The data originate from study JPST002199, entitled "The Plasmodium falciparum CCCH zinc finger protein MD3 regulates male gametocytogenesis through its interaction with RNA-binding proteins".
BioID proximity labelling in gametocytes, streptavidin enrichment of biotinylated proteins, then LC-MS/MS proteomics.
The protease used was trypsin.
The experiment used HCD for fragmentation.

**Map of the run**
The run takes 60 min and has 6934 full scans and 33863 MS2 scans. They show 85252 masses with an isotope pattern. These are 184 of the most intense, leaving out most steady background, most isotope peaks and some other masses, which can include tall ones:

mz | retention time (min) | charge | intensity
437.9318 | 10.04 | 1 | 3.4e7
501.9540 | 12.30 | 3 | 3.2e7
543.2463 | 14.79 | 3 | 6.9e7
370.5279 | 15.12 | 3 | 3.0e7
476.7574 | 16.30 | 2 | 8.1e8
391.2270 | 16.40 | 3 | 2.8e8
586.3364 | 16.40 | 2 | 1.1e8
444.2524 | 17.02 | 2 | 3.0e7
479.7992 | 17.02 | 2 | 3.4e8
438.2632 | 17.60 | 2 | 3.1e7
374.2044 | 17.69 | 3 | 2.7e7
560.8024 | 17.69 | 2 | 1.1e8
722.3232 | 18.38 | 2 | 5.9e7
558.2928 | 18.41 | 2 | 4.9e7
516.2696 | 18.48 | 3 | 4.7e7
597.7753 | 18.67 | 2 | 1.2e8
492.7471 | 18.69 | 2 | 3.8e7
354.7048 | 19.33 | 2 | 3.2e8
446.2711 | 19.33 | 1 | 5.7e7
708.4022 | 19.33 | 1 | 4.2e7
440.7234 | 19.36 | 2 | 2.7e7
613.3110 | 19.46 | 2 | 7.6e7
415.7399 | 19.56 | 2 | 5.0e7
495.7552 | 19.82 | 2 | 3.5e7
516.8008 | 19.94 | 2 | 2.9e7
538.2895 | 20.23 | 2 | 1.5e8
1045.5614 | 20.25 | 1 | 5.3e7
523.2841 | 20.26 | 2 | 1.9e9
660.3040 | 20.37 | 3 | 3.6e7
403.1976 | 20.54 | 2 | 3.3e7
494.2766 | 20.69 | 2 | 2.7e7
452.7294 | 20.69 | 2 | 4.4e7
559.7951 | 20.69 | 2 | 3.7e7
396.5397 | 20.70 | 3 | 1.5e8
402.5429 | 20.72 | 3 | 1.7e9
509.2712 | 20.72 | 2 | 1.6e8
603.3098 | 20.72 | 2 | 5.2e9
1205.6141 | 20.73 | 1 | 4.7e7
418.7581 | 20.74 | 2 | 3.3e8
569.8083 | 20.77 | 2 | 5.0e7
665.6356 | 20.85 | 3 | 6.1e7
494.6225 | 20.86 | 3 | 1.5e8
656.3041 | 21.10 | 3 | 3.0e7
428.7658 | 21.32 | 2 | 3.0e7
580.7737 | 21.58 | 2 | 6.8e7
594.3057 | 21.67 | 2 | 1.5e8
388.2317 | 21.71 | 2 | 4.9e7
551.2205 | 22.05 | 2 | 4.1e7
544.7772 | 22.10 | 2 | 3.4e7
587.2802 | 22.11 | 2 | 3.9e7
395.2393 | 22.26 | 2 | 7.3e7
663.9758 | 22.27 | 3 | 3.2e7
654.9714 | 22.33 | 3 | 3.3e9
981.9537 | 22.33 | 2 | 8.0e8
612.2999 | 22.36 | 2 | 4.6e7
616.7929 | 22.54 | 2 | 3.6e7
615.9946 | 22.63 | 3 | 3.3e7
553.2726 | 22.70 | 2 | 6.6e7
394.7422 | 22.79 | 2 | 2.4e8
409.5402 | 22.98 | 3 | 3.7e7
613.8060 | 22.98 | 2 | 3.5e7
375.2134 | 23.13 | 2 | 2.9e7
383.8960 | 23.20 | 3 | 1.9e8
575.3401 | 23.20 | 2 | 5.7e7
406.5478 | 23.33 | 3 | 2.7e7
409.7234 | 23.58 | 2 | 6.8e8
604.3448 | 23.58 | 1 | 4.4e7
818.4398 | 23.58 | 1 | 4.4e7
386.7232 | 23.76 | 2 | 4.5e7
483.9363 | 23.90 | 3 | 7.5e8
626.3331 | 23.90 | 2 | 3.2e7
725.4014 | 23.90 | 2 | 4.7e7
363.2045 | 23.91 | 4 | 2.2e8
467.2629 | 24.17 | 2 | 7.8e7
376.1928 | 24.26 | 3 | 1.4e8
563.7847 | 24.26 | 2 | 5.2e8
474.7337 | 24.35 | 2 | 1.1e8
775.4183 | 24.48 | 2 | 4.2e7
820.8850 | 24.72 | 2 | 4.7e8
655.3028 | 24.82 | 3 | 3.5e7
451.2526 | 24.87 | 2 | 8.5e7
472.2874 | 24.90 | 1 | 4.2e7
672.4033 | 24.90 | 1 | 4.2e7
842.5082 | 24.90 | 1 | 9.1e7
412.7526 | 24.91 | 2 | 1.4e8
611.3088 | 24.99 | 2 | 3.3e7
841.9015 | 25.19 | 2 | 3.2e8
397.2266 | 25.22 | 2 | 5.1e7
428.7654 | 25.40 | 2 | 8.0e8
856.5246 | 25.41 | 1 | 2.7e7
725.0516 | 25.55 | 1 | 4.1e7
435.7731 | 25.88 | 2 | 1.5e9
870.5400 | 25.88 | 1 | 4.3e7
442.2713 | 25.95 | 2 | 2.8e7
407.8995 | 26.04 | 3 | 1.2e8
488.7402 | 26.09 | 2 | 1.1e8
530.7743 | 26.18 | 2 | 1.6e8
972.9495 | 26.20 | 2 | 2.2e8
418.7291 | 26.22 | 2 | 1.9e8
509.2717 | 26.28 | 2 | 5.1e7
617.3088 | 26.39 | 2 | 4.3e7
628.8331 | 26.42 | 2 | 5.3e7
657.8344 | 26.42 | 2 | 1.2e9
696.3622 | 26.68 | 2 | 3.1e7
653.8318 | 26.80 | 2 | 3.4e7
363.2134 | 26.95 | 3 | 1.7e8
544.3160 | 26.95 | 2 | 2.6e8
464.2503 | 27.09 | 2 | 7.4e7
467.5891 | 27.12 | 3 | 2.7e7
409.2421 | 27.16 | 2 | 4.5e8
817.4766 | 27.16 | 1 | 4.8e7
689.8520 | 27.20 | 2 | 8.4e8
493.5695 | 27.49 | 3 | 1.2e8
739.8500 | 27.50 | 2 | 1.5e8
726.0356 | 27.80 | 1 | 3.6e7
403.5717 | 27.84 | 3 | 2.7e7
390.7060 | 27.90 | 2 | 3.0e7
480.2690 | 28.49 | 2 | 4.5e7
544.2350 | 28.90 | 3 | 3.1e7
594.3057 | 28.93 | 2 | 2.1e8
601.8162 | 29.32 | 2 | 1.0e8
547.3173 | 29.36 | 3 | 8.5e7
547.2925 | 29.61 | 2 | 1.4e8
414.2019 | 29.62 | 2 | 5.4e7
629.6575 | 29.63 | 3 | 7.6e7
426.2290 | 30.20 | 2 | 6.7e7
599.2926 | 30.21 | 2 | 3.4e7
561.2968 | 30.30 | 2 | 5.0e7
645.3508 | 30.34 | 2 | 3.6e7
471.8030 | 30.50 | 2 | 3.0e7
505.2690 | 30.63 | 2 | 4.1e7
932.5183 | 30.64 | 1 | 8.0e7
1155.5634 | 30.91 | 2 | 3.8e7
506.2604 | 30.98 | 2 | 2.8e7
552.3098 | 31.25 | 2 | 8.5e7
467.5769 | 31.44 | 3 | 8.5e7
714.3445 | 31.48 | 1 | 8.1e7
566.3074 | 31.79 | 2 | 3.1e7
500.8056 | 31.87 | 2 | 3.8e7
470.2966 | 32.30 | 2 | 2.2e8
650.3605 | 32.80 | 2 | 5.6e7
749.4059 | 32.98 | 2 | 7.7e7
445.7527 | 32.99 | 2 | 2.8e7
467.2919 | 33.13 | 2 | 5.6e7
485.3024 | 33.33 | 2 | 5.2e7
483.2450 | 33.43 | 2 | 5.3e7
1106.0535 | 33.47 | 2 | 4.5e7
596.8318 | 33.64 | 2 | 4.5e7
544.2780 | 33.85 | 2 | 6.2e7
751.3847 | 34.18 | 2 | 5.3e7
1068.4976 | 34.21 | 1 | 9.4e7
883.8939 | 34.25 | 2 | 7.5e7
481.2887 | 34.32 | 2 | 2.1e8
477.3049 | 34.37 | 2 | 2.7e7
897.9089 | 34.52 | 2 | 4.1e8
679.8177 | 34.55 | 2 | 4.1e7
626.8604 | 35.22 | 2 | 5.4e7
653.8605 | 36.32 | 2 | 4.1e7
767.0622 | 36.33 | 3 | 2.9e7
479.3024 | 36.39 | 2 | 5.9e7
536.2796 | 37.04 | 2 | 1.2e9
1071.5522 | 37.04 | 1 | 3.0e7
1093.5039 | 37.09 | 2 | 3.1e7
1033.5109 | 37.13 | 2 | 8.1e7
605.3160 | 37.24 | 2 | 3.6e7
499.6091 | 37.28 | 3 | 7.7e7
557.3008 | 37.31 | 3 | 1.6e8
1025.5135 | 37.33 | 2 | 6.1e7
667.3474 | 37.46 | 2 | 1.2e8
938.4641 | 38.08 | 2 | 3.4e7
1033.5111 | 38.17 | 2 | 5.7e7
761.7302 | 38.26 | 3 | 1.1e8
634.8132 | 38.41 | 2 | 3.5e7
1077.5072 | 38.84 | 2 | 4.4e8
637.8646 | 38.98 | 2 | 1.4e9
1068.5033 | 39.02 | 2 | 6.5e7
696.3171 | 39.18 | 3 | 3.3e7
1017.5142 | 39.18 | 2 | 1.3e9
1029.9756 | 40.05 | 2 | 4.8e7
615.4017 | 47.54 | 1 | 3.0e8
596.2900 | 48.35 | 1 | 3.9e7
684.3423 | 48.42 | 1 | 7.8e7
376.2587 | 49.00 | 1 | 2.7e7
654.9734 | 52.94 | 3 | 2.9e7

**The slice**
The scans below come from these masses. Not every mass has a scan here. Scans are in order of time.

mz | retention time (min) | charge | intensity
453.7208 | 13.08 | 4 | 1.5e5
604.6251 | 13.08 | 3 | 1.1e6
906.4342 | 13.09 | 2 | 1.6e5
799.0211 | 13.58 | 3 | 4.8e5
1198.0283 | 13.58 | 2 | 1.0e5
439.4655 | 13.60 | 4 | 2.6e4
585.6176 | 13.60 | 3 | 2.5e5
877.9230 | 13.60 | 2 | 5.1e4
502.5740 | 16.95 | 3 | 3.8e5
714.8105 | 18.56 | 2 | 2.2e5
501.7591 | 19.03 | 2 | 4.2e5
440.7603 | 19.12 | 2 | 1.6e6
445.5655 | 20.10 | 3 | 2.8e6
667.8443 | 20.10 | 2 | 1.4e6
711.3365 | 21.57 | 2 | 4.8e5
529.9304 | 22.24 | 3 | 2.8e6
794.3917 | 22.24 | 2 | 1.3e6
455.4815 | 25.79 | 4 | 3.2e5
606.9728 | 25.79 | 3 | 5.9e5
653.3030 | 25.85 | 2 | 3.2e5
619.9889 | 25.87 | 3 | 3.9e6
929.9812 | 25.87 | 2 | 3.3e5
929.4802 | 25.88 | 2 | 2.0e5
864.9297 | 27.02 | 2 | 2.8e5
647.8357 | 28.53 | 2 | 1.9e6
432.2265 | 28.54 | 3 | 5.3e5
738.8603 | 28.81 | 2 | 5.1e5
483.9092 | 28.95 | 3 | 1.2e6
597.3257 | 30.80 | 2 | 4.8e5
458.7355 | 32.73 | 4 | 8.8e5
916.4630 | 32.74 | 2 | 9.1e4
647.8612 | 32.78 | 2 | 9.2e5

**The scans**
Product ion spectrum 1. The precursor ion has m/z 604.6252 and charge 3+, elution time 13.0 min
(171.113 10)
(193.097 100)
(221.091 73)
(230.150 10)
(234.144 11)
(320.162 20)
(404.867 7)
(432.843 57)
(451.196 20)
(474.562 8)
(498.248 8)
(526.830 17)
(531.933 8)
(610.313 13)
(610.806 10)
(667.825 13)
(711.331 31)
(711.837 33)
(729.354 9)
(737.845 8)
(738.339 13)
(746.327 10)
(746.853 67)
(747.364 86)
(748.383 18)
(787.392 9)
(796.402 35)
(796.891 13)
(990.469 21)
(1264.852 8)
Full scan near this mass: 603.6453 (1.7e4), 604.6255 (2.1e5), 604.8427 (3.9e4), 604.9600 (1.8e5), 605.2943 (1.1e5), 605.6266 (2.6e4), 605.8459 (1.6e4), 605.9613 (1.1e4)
Assignments: y2 at 234.144 | y4 at 451.196 | y9 at 990.469 | y11++ at 610.313 | y12++ at 667.825 | y13++ at 711.331 | y14++ at 746.853 | y15++ at 796.402 | b2 at 221.091 | b3 at 320.162 | y14-H2O++ at 737.845 | y14-NH3++ at 738.339 | y15-H2O++ at 787.392 | a2 at 193.097 | internal VA at 171.113 | internal TK at 230.150 | y13++ isotope at 711.837
Possible identities:
- GYVASDTKNEPAKGC(+57.02)SK (confidence 99%)

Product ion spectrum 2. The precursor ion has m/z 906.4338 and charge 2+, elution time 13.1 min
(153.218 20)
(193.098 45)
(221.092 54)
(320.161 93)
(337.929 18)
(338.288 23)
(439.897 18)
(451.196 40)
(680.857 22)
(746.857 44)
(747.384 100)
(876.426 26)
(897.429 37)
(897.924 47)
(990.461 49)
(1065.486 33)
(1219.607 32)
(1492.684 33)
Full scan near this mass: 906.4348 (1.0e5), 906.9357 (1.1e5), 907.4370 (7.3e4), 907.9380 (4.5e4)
Same neutral mass as scan 1, at another charge and at about the same time. The peaks in common include that scan's b2, b3, y4, y9 and y14++.
Assignments: y4 at 451.196 | y7 at 747.384 | y8 at 876.426 | y9 at 990.461 | y11 at 1219.607 | y14++ at 746.857 | b2 at 221.092 | b3 at 320.161 | b10 at 1065.486 | a2 at 193.098 | parent-H2O++ at 897.429 | parent-NH3++ at 897.924
Possible identities:
- GYVASDTKNEPAKGC(+57.02)SK (confidence 90%)

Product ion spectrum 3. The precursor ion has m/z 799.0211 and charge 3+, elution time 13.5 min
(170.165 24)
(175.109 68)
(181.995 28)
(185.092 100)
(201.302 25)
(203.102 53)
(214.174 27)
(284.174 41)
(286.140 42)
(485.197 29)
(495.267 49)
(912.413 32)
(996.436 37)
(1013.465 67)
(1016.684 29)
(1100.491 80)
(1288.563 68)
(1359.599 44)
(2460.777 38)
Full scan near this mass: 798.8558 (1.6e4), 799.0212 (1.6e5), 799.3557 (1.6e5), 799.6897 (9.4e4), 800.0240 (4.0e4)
Assignments: y2 at 284.174 | y4 at 495.267 | y8 at 912.413 | y9 at 1013.465 | y10 at 1100.491 | y12 at 1288.563 | y13 at 1359.599 | b2 at 203.102 | y9-NH3 at 996.436 | b2-H2O at 185.092 | b3-H2O at 286.140 | a2 at 175.109
Possible identities:
- TTTTTTNDAEASTSTSSENPNHK (confidence 90%)

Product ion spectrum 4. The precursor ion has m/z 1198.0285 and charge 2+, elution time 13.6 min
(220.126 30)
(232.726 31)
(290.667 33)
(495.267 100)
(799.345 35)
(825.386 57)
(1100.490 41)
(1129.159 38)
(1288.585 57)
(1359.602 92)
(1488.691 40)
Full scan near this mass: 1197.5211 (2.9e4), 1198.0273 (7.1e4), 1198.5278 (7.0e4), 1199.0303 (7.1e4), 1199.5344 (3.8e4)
Same neutral mass as scan 3, in a different charge state and at about the same time. The peaks in common include that scan's y4, y10, y12 and y13.
Assignments: y4 at 495.267 | y7 at 825.386 | y10 at 1100.490 | y12 at 1288.585 | y13 at 1359.602
Possible identities:
- TTTTTTNDAEASTSTSSENPNHK (confidence 60%)

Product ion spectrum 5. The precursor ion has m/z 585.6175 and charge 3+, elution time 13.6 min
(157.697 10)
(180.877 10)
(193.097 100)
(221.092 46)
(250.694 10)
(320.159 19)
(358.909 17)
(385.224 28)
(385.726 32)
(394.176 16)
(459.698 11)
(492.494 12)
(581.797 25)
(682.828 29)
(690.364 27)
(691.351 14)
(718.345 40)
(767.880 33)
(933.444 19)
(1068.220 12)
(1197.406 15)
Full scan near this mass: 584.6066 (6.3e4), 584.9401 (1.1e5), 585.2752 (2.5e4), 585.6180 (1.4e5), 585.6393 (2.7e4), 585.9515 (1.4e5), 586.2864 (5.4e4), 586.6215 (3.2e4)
Compared with scan 2, this peptide measures about 57.02 Da lighter. Recurring here: scan 2's b2 and b3. Shifted by that mass, divided by the ion's charge: scan 2's y4 to 394.176, y7 to 690.364, y9 to 933.444, y14++ to 718.345.
Assignments: y4 at 394.176 | y7 at 690.364 | y9 at 933.444 | y11++ at 581.797 | y13++ at 682.828 | y14++ at 718.345 | y15++ at 767.880 | b2 at 221.092 | b3 at 320.159 | a2 at 193.097
Possible identities:
- GYVASDTKNEPAKGCSK (confidence 90%)

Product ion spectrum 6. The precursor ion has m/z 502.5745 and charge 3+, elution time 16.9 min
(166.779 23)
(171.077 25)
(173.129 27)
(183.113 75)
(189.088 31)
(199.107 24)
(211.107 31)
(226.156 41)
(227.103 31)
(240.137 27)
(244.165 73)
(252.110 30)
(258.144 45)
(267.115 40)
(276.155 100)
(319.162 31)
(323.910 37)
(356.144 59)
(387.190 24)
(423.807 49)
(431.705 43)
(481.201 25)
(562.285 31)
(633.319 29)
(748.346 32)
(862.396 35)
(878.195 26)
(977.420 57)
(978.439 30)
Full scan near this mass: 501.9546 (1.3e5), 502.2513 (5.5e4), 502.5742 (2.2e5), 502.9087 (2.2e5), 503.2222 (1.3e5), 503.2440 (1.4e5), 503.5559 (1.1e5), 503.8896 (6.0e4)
Assignments: y3 at 319.162 | y5 at 562.285 | y6 at 633.319 | y7 at 748.346 | y8 at 862.396 | y8++ at 431.705 | y9 at 977.420 | b2-NH3 at 211.107
Possible identities:
- LNTSLDNDADKGDK (confidence 90%)

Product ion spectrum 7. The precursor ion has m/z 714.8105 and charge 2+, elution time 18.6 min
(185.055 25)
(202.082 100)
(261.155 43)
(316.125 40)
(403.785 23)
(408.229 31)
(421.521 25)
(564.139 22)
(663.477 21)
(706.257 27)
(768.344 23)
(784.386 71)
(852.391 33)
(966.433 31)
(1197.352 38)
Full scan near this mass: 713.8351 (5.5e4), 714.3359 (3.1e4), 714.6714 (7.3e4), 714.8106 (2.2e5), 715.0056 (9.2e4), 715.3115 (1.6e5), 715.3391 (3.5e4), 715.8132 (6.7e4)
Assignments: none made
Possible identities: no peptide assigned

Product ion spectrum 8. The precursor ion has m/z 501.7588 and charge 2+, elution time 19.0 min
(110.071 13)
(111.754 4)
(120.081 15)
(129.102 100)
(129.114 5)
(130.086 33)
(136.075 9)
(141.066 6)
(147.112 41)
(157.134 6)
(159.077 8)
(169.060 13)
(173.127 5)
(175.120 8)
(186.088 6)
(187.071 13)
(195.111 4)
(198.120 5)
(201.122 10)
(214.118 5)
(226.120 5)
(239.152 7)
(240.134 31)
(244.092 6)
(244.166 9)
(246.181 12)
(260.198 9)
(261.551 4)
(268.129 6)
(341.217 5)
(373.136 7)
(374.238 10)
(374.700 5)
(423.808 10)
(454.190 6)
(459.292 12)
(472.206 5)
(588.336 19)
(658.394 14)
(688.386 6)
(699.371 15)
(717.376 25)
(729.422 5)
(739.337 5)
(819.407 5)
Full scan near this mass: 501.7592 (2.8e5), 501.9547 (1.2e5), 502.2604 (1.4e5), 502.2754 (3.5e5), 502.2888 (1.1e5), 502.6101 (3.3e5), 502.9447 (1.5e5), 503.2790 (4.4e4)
Assignments: y1 at 147.112 | y2 at 246.181 | y4 at 459.292 | y5 at 588.336 | y6 at 717.376 | b2 at 187.071 | y1-H2O at 129.102 | y1-NH3 at 130.086 | y6-H2O at 699.371 | b2-H2O at 169.060 | b3-H2O at 268.129 | a2 at 159.077 | internal EEN at 373.136 | internal VEEN at 472.206
Possible identities:
- EGVEENVVK (confidence 98%)

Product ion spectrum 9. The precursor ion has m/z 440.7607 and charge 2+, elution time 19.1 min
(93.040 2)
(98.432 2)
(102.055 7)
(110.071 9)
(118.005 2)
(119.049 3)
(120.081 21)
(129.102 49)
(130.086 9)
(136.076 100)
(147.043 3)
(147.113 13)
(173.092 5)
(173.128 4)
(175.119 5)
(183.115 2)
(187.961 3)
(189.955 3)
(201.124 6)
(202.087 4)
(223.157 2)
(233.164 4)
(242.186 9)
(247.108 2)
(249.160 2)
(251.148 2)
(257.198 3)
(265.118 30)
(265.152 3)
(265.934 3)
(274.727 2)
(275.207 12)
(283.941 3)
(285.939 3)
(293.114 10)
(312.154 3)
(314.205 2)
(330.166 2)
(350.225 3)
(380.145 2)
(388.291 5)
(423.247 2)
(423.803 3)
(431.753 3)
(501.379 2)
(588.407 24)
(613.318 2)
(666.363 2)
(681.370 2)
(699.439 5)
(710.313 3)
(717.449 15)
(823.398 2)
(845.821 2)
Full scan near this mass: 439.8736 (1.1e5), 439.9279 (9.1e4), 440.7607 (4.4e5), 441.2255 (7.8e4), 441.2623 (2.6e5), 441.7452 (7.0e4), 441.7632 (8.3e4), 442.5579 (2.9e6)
Assignments: y1 at 147.113 | y2 at 275.207 | y3 at 388.291 | y4 at 501.379 | y5 at 588.407 | y6 at 717.449 | b2 at 293.114 | b3 at 380.145 | y1-H2O at 129.102 | y1-NH3 at 130.086 | y2-H2O at 257.198 | y6-H2O at 699.439 | y6-H2O++ at 350.225 | a2 at 265.118 | parent-H2O++ at 431.753 | internal SL-CO at 173.128 | internal SL-H2O at 183.115 | internal SL at 201.124 | internal LK at 242.186 | internal ESL-H2O at 312.154 | internal SLL at 314.205 | internal ESL at 330.166 | imm. E at 102.055 | imm. Y at 136.076
Possible identities:
- YESLLKK (confidence 99%)

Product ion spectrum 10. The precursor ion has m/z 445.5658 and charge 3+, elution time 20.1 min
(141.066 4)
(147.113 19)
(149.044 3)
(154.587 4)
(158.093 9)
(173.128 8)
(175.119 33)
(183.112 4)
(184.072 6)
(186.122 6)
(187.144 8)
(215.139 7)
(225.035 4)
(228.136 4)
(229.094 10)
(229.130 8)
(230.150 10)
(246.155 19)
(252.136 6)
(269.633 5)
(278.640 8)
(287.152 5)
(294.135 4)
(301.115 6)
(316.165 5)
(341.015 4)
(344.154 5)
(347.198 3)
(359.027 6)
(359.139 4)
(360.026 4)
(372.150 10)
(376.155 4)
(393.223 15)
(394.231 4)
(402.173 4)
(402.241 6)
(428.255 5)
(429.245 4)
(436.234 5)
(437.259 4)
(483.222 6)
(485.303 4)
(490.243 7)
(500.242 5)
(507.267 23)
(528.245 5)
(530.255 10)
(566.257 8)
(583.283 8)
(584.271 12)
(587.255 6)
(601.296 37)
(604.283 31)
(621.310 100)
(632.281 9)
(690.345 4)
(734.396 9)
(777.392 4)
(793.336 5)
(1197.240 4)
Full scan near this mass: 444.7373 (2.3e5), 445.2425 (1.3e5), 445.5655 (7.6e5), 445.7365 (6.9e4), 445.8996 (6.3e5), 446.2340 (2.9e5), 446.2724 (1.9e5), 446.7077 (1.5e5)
Assignments: y1 at 175.119 | y2 at 246.155 | y3 at 393.223 | y4 at 507.267 | y5 at 621.310 | y6 at 734.396 | b2 at 230.150 | b5 at 530.255 | b6 at 601.296 | y1-NH3 at 158.093 | y2-NH3 at 229.130 | y4-NH3 at 490.243 | y5-NH3 at 604.283 | b6-H2O at 583.283 | b6-NH3 at 584.271 | internal KG at 186.122 | internal IN at 228.136 | internal NN at 229.094 | internal GEN at 301.115 | internal GENA at 372.150
Possible identities:
- TKGENAINNFAR (confidence 99%)

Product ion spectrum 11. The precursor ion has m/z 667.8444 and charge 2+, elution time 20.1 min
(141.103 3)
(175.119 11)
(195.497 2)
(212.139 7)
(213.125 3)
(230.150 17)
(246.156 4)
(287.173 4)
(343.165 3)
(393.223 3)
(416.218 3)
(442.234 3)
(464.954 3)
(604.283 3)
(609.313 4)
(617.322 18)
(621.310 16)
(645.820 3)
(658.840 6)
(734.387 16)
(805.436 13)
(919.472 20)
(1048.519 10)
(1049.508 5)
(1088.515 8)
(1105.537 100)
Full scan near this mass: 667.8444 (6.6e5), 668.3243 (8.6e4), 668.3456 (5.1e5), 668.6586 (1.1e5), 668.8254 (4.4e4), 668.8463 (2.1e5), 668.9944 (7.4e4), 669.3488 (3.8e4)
The same neutral mass as scan 10, in a different charge state and at about the same time. The peaks in common include scan 10's b2, y1, y2, y3, y5 and y6.
Assignments: y1 at 175.119 | y2 at 246.156 | y3 at 393.223 | y5 at 621.310 | y6 at 734.387 | y7 at 805.436 | y8 at 919.472 | y9 at 1048.519 | y10 at 1105.537 | y11++ at 617.322 | b2 at 230.150 | b3 at 287.173 | b4 at 416.218 | y5-NH3 at 604.283 | y10-NH3 at 1088.515 | b2-H2O at 212.139 | b2-NH3 at 213.125 | parent-H2O++ at 658.840
Possible identities:
- TKGENAINNFAR (confidence 99%)

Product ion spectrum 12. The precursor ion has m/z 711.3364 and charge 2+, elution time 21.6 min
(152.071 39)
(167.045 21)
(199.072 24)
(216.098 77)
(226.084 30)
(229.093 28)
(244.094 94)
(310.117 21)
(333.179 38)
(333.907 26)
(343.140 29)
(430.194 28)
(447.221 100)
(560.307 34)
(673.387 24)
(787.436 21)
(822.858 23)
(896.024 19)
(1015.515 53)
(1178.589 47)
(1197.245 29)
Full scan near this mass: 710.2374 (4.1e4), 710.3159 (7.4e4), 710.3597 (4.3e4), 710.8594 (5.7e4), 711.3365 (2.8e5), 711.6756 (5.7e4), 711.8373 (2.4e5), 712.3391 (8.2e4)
Assignments: y3 at 333.179 | y4 at 447.221 | y5 at 560.307 | y6 at 673.387 | y7 at 787.436 | y9 at 1015.515 | y10 at 1178.589 | b2 at 244.094 | y4-NH3 at 430.194 | b2-H2O at 226.084 | a2 at 216.098 | internal NN at 229.093 | internal NNN at 343.140
Possible identities:
- NEYNNNLINGEK (confidence 99%)

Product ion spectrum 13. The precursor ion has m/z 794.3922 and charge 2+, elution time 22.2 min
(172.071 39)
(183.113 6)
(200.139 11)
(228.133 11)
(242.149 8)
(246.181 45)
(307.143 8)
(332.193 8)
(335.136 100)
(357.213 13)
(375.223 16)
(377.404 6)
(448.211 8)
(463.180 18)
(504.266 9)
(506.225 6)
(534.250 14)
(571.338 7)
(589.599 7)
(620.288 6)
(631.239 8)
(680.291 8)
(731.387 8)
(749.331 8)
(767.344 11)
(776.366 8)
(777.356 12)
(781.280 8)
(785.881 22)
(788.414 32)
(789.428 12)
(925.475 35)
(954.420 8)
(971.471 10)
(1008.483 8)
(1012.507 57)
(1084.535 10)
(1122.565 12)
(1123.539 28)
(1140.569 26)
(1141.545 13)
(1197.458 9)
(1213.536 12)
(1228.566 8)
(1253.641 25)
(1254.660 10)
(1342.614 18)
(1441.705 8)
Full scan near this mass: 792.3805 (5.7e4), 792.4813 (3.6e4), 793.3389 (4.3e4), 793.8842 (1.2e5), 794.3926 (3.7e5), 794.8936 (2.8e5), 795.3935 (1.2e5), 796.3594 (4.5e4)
Assignments: y2 at 246.181 | y3 at 375.223 | y4 at 504.266 | y6 at 731.387 | y7 at 788.414 | y8 at 925.475 | y9 at 1012.507 | y10 at 1140.569 | y11 at 1253.641 | b2 at 172.071 | b3 at 335.136 | b4 at 448.211 | b10 at 1084.535 | b11 at 1213.536 | b12 at 1342.614 | y3-H2O at 357.213 | y10-H2O at 1122.565 | y10-NH3 at 1123.539 | b9-NH3 at 954.420 | b10-NH3++ at 534.250 | a3 at 307.143 | parent-NH3++ at 785.881 | internal NL-CO at 200.139 | internal NL at 228.133 | internal LQ at 242.149
Possible identities:
- NGYLQSHGNLEEVK (confidence 99%)

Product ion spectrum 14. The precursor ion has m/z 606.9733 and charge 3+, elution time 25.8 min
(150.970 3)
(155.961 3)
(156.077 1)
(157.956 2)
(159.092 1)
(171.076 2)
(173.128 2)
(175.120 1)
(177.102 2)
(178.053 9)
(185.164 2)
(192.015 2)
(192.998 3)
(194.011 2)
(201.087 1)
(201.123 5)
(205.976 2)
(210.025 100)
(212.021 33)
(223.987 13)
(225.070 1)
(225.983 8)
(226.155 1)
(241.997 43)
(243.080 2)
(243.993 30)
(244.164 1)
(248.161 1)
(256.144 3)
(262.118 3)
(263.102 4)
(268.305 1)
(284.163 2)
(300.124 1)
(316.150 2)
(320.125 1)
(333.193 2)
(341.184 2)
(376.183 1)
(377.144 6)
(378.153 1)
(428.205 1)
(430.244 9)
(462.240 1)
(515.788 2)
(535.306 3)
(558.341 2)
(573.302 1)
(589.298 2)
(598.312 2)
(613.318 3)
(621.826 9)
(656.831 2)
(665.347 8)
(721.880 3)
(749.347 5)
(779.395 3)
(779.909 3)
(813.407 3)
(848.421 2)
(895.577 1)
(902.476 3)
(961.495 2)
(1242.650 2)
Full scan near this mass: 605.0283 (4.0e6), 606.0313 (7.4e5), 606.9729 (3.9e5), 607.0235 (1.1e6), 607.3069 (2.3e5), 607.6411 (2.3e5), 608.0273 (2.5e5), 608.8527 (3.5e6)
Assignments: y2 at 333.193 | y3 at 430.244 | y4 at 558.341 | y7 at 902.476 | y8++ at 515.788 | y9++ at 573.302 | y10 at 1242.650 | y10++ at 621.826 | y11++ at 665.347 | y12++ at 721.880 | y13++ at 779.395 | b3 at 262.118 | b4 at 377.144 | y10-NH3++ at 613.318 | y11-NH3++ at 656.831 | imm. W at 159.092
Possible identities:
- GGFDISPDKTNEKPWK (confidence 99%)

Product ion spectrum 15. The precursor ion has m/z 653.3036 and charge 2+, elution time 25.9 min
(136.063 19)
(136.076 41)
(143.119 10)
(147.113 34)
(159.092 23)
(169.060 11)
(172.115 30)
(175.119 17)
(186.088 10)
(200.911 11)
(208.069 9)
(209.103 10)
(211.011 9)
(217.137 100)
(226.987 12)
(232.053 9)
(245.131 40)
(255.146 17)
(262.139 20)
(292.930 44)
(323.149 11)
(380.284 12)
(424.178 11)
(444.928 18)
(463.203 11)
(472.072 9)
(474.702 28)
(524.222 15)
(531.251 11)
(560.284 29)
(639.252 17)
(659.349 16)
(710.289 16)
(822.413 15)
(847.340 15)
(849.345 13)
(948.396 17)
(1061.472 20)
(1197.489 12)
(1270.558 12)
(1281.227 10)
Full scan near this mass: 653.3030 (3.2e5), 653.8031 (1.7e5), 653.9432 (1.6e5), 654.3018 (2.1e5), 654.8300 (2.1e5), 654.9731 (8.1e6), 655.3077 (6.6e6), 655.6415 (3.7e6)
Assignments: y1 at 147.113 | y2 at 262.139 | y4 at 524.222 | y5 at 639.252 | y6 at 710.289 | y7 at 847.340 | y7++ at 424.178 | y8 at 948.396 | y8++ at 474.702 | y9 at 1061.472 | y9++ at 531.251 | b2 at 245.131 | a2 at 217.137 | internal HA at 209.103
Possible identities:
- MILTHADMMDK (confidence 99%)

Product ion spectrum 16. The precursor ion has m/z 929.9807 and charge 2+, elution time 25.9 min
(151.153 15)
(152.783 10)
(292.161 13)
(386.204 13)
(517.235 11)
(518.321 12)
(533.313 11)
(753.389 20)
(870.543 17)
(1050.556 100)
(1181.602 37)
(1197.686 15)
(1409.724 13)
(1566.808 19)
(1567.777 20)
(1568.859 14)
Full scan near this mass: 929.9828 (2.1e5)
Assignments: y5 at 533.313 | y7 at 753.389 | y10 at 1050.556 | y11 at 1181.602 | y15 at 1566.808 | b2 at 292.161 | internal GTNL at 386.204
Possible identities:
- YKGTNLMPSIGYGSNKK at M+1 (confidence 90%)

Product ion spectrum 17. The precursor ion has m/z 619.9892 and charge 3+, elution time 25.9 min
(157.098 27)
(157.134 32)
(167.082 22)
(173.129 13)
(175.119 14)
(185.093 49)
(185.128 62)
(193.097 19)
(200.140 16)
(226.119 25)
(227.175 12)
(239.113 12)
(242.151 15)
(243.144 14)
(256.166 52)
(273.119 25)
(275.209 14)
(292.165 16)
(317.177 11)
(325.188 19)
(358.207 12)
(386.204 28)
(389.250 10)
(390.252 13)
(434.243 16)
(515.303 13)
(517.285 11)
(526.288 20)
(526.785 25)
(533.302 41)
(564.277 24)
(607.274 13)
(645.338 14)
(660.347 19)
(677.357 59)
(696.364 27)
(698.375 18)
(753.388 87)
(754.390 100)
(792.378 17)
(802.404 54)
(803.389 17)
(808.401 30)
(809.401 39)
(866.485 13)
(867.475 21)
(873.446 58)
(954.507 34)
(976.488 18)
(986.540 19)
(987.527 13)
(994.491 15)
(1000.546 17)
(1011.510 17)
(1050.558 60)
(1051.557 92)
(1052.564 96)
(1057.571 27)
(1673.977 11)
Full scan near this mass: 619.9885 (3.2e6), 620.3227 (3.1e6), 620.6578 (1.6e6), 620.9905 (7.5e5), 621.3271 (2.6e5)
Assignments: y2 at 275.209 | y3 at 389.250 | y5 at 533.302 | y6 at 696.364 | y7 at 753.388 | y10 at 1050.558 | b2 at 292.165 | b5 at 564.277 | b6 at 677.357 | b7 at 808.401 | b15++ at 792.378 | internal GTN at 273.119 | internal GTNL at 386.204
Possible identities:
- YKGTNLMPSIGYGSNKK (confidence 99%)

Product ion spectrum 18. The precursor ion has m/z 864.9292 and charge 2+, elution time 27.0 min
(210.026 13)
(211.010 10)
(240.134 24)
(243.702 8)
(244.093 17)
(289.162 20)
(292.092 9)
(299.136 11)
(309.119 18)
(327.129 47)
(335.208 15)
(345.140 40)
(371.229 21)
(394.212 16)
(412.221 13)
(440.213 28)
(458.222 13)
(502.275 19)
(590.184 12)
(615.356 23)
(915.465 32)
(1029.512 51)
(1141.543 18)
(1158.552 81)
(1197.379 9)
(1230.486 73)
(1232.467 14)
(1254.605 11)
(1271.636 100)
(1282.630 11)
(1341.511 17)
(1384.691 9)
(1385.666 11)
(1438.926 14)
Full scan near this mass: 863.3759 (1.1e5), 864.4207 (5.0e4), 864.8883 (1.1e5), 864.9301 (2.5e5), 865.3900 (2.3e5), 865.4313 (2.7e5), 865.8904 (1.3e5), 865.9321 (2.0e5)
Assignments: y2 at 289.162 | y4 at 502.275 | y5 at 615.356 | y8 at 915.465 | y9 at 1029.512 | y10 at 1158.552 | y11 at 1271.636 | b2 at 244.093 | b3 at 345.140 | b4 at 458.222 | y11-NH3 at 1254.605 | b3-H2O at 327.129 | b4-H2O at 440.213
Possible identities:
- ENTILENGNEINVNR (confidence 99%)

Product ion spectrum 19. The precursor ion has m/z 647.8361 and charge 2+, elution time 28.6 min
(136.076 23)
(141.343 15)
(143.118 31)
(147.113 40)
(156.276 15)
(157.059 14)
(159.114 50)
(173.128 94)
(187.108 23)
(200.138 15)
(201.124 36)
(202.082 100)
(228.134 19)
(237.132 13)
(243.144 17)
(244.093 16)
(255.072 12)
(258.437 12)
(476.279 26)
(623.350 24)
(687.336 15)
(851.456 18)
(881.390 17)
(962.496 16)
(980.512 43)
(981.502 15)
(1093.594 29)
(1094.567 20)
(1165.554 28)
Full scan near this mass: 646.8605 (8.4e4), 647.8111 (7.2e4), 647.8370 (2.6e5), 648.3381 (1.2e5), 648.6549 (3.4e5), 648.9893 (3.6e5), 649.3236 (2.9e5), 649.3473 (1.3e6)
Assignments: y1 at 147.113 | y4 at 476.279 | y5 at 623.350 | y7 at 851.456 | y8 at 980.512 | y9 at 1093.594 | b2 at 202.082 | y8-H2O at 962.496
Possible identities:
- SNIEDIFSNKK (confidence 99%)

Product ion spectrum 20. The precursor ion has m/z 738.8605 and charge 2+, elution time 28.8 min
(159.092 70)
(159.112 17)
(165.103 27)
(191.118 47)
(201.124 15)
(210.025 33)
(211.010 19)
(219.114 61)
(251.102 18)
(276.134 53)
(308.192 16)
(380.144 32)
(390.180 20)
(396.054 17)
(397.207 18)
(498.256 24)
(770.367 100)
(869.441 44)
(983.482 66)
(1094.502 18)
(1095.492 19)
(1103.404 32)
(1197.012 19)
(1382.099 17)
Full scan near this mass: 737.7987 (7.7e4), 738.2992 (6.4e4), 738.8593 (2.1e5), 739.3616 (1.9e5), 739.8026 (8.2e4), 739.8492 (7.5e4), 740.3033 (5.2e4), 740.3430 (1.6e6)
Assignments: y3 at 397.207 | y4 at 498.256 | y7 at 770.367 | y8 at 869.441 | y9 at 983.482 | b2 at 219.114 | y10-NH3 at 1094.502 | a2 at 191.118 | internal SY at 251.102 | internal FQ at 276.134 | internal FQN at 390.180
Possible identities:
- AFFQNVGNTTSYK (confidence 99%)

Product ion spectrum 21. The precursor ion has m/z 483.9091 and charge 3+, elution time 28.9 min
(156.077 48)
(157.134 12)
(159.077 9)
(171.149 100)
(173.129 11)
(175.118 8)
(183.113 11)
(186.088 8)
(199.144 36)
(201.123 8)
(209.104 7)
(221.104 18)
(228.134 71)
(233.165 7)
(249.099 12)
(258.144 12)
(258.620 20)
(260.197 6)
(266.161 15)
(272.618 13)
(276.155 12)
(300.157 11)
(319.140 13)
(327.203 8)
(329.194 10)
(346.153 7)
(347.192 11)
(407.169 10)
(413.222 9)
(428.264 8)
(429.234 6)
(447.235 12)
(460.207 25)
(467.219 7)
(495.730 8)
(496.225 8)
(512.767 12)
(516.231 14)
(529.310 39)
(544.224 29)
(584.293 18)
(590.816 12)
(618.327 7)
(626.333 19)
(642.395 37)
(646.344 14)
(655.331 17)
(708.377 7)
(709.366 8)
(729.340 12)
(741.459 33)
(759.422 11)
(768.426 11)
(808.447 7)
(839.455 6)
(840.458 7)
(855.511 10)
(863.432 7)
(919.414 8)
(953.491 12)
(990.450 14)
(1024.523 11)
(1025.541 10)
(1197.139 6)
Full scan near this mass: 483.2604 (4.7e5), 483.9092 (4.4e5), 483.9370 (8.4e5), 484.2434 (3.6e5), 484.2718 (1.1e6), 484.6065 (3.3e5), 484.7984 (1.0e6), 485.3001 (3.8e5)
Assignments: y2 at 276.155 | y3 at 347.192 | y5++ at 266.161 | y6 at 646.344 | y7 at 759.422 | b2 at 249.099 | b4 at 407.169 | b5 at 544.224 | b5++ at 272.618 | b6++ at 346.153 | b8 at 919.414 | b8++ at 460.207 | b9 at 990.450 | b9++ at 495.730 | y2-H2O at 258.144 | y9-H2O at 1025.541 | a2 at 221.104 | a5 at 516.231 | internal LDA at 300.157
Possible identities:
- (-17.03)-QHSAHFLDAIAEK (confidence 99%)
Probably co-isolated: LNVITVGPR [z=2] - y1 at 175.118 | b2 at 228.134 | b3 at 327.203 | y3 at 329.194 | y4 at 428.264 | y5 at 529.310 | y6 at 642.395 | y7 at 741.459 | y8 at 855.511

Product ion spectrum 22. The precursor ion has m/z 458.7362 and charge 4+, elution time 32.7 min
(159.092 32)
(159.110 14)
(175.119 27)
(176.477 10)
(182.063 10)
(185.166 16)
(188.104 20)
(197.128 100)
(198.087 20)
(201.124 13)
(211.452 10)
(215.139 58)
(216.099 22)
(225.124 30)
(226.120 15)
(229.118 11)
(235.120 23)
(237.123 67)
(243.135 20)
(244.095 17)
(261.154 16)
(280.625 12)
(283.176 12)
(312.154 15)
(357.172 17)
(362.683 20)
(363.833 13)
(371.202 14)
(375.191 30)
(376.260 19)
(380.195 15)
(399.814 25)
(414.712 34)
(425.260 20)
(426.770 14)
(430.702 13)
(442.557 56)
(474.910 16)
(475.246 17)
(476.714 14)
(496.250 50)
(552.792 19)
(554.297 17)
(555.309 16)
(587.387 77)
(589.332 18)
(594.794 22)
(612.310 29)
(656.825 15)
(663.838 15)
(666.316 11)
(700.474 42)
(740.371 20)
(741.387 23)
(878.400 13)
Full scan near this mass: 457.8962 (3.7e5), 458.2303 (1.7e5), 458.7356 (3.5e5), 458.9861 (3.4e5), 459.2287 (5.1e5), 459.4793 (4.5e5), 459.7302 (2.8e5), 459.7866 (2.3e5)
Assignments: y2 at 261.154 | y4 at 475.246 | y5 at 612.310 | y6++ at 375.191 | y7 at 878.400 | y8++ at 496.250 | y9++ at 552.792 | b2 at 243.135 | y7-H2O++ at 430.702 | b2-H2O at 225.124 | a2 at 215.139 | internal LEH at 380.195
Possible identities:
- ELEINEILEHHDVNK (confidence 99%)

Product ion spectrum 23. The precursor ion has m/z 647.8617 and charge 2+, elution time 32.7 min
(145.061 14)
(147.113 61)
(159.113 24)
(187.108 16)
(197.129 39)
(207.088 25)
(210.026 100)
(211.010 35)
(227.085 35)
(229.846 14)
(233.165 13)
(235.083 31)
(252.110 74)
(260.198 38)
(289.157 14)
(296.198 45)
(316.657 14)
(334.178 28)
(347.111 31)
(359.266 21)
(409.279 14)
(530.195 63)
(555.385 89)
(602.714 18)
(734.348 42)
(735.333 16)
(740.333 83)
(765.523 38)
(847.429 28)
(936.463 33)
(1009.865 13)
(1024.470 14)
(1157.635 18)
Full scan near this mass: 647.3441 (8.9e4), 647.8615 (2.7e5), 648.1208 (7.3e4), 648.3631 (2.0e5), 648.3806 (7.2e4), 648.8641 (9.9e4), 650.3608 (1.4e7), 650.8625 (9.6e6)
Assignments: y1 at 147.113 | y2 at 260.198 | y3 at 359.266 | y5 at 555.385 | y7 at 765.523 | y10 at 1157.635 | b2 at 252.110 | b4 at 530.195 | b6 at 740.333 | b8 at 936.463 | b2-NH3 at 235.083 | internal PV at 197.129 | internal PVV at 296.198 | internal IPVV at 409.279
Possible identities:
- HNYDPIPVVLK (confidence 99%)

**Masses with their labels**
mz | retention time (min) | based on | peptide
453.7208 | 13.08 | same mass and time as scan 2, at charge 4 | GYVASDTKNEPAKGC(+57.02)SK
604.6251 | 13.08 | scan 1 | GYVASDTKNEPAKGC(+57.02)SK
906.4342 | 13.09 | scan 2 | GYVASDTKNEPAKGC(+57.02)SK
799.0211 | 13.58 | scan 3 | TTTTTTNDAEASTSTSSENPNHK
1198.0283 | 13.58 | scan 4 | TTTTTTNDAEASTSTSSENPNHK (uncertain)
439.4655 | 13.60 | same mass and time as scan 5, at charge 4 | GYVASDTKNEPAKGCSK
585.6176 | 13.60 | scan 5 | GYVASDTKNEPAKGCSK
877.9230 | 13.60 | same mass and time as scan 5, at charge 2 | GYVASDTKNEPAKGCSK
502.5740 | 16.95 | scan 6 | LNTSLDNDADKGDK
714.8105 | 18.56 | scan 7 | unlabelled
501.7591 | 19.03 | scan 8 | EGVEENVVK
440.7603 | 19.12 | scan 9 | YESLLKK
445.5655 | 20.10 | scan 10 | TKGENAINNFAR
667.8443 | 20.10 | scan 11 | TKGENAINNFAR
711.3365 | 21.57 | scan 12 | NEYNNNLINGEK
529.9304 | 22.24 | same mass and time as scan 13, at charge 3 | NGYLQSHGNLEEVK
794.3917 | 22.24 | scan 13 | NGYLQSHGNLEEVK
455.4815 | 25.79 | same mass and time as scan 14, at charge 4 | GGFDISPDKTNEKPWK
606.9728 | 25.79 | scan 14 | GGFDISPDKTNEKPWK
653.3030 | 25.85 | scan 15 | MILTHADMMDK
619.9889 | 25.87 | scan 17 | YKGTNLMPSIGYGSNKK
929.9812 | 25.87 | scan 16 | YKGTNLMPSIGYGSNKK at M+1
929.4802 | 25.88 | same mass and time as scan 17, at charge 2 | YKGTNLMPSIGYGSNKK
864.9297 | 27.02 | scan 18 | ENTILENGNEINVNR
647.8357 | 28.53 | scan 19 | SNIEDIFSNKK
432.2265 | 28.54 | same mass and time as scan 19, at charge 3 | SNIEDIFSNKK
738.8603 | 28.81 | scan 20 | AFFQNVGNTTSYK
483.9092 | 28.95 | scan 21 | (-17.03)-QHSAHFLDAIAEK
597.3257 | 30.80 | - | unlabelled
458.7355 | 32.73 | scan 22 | ELEINEILEHHDVNK
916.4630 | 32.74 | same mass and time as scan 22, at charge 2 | ELEINEILEHHDVNK
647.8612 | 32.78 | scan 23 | HNYDPIPVVLK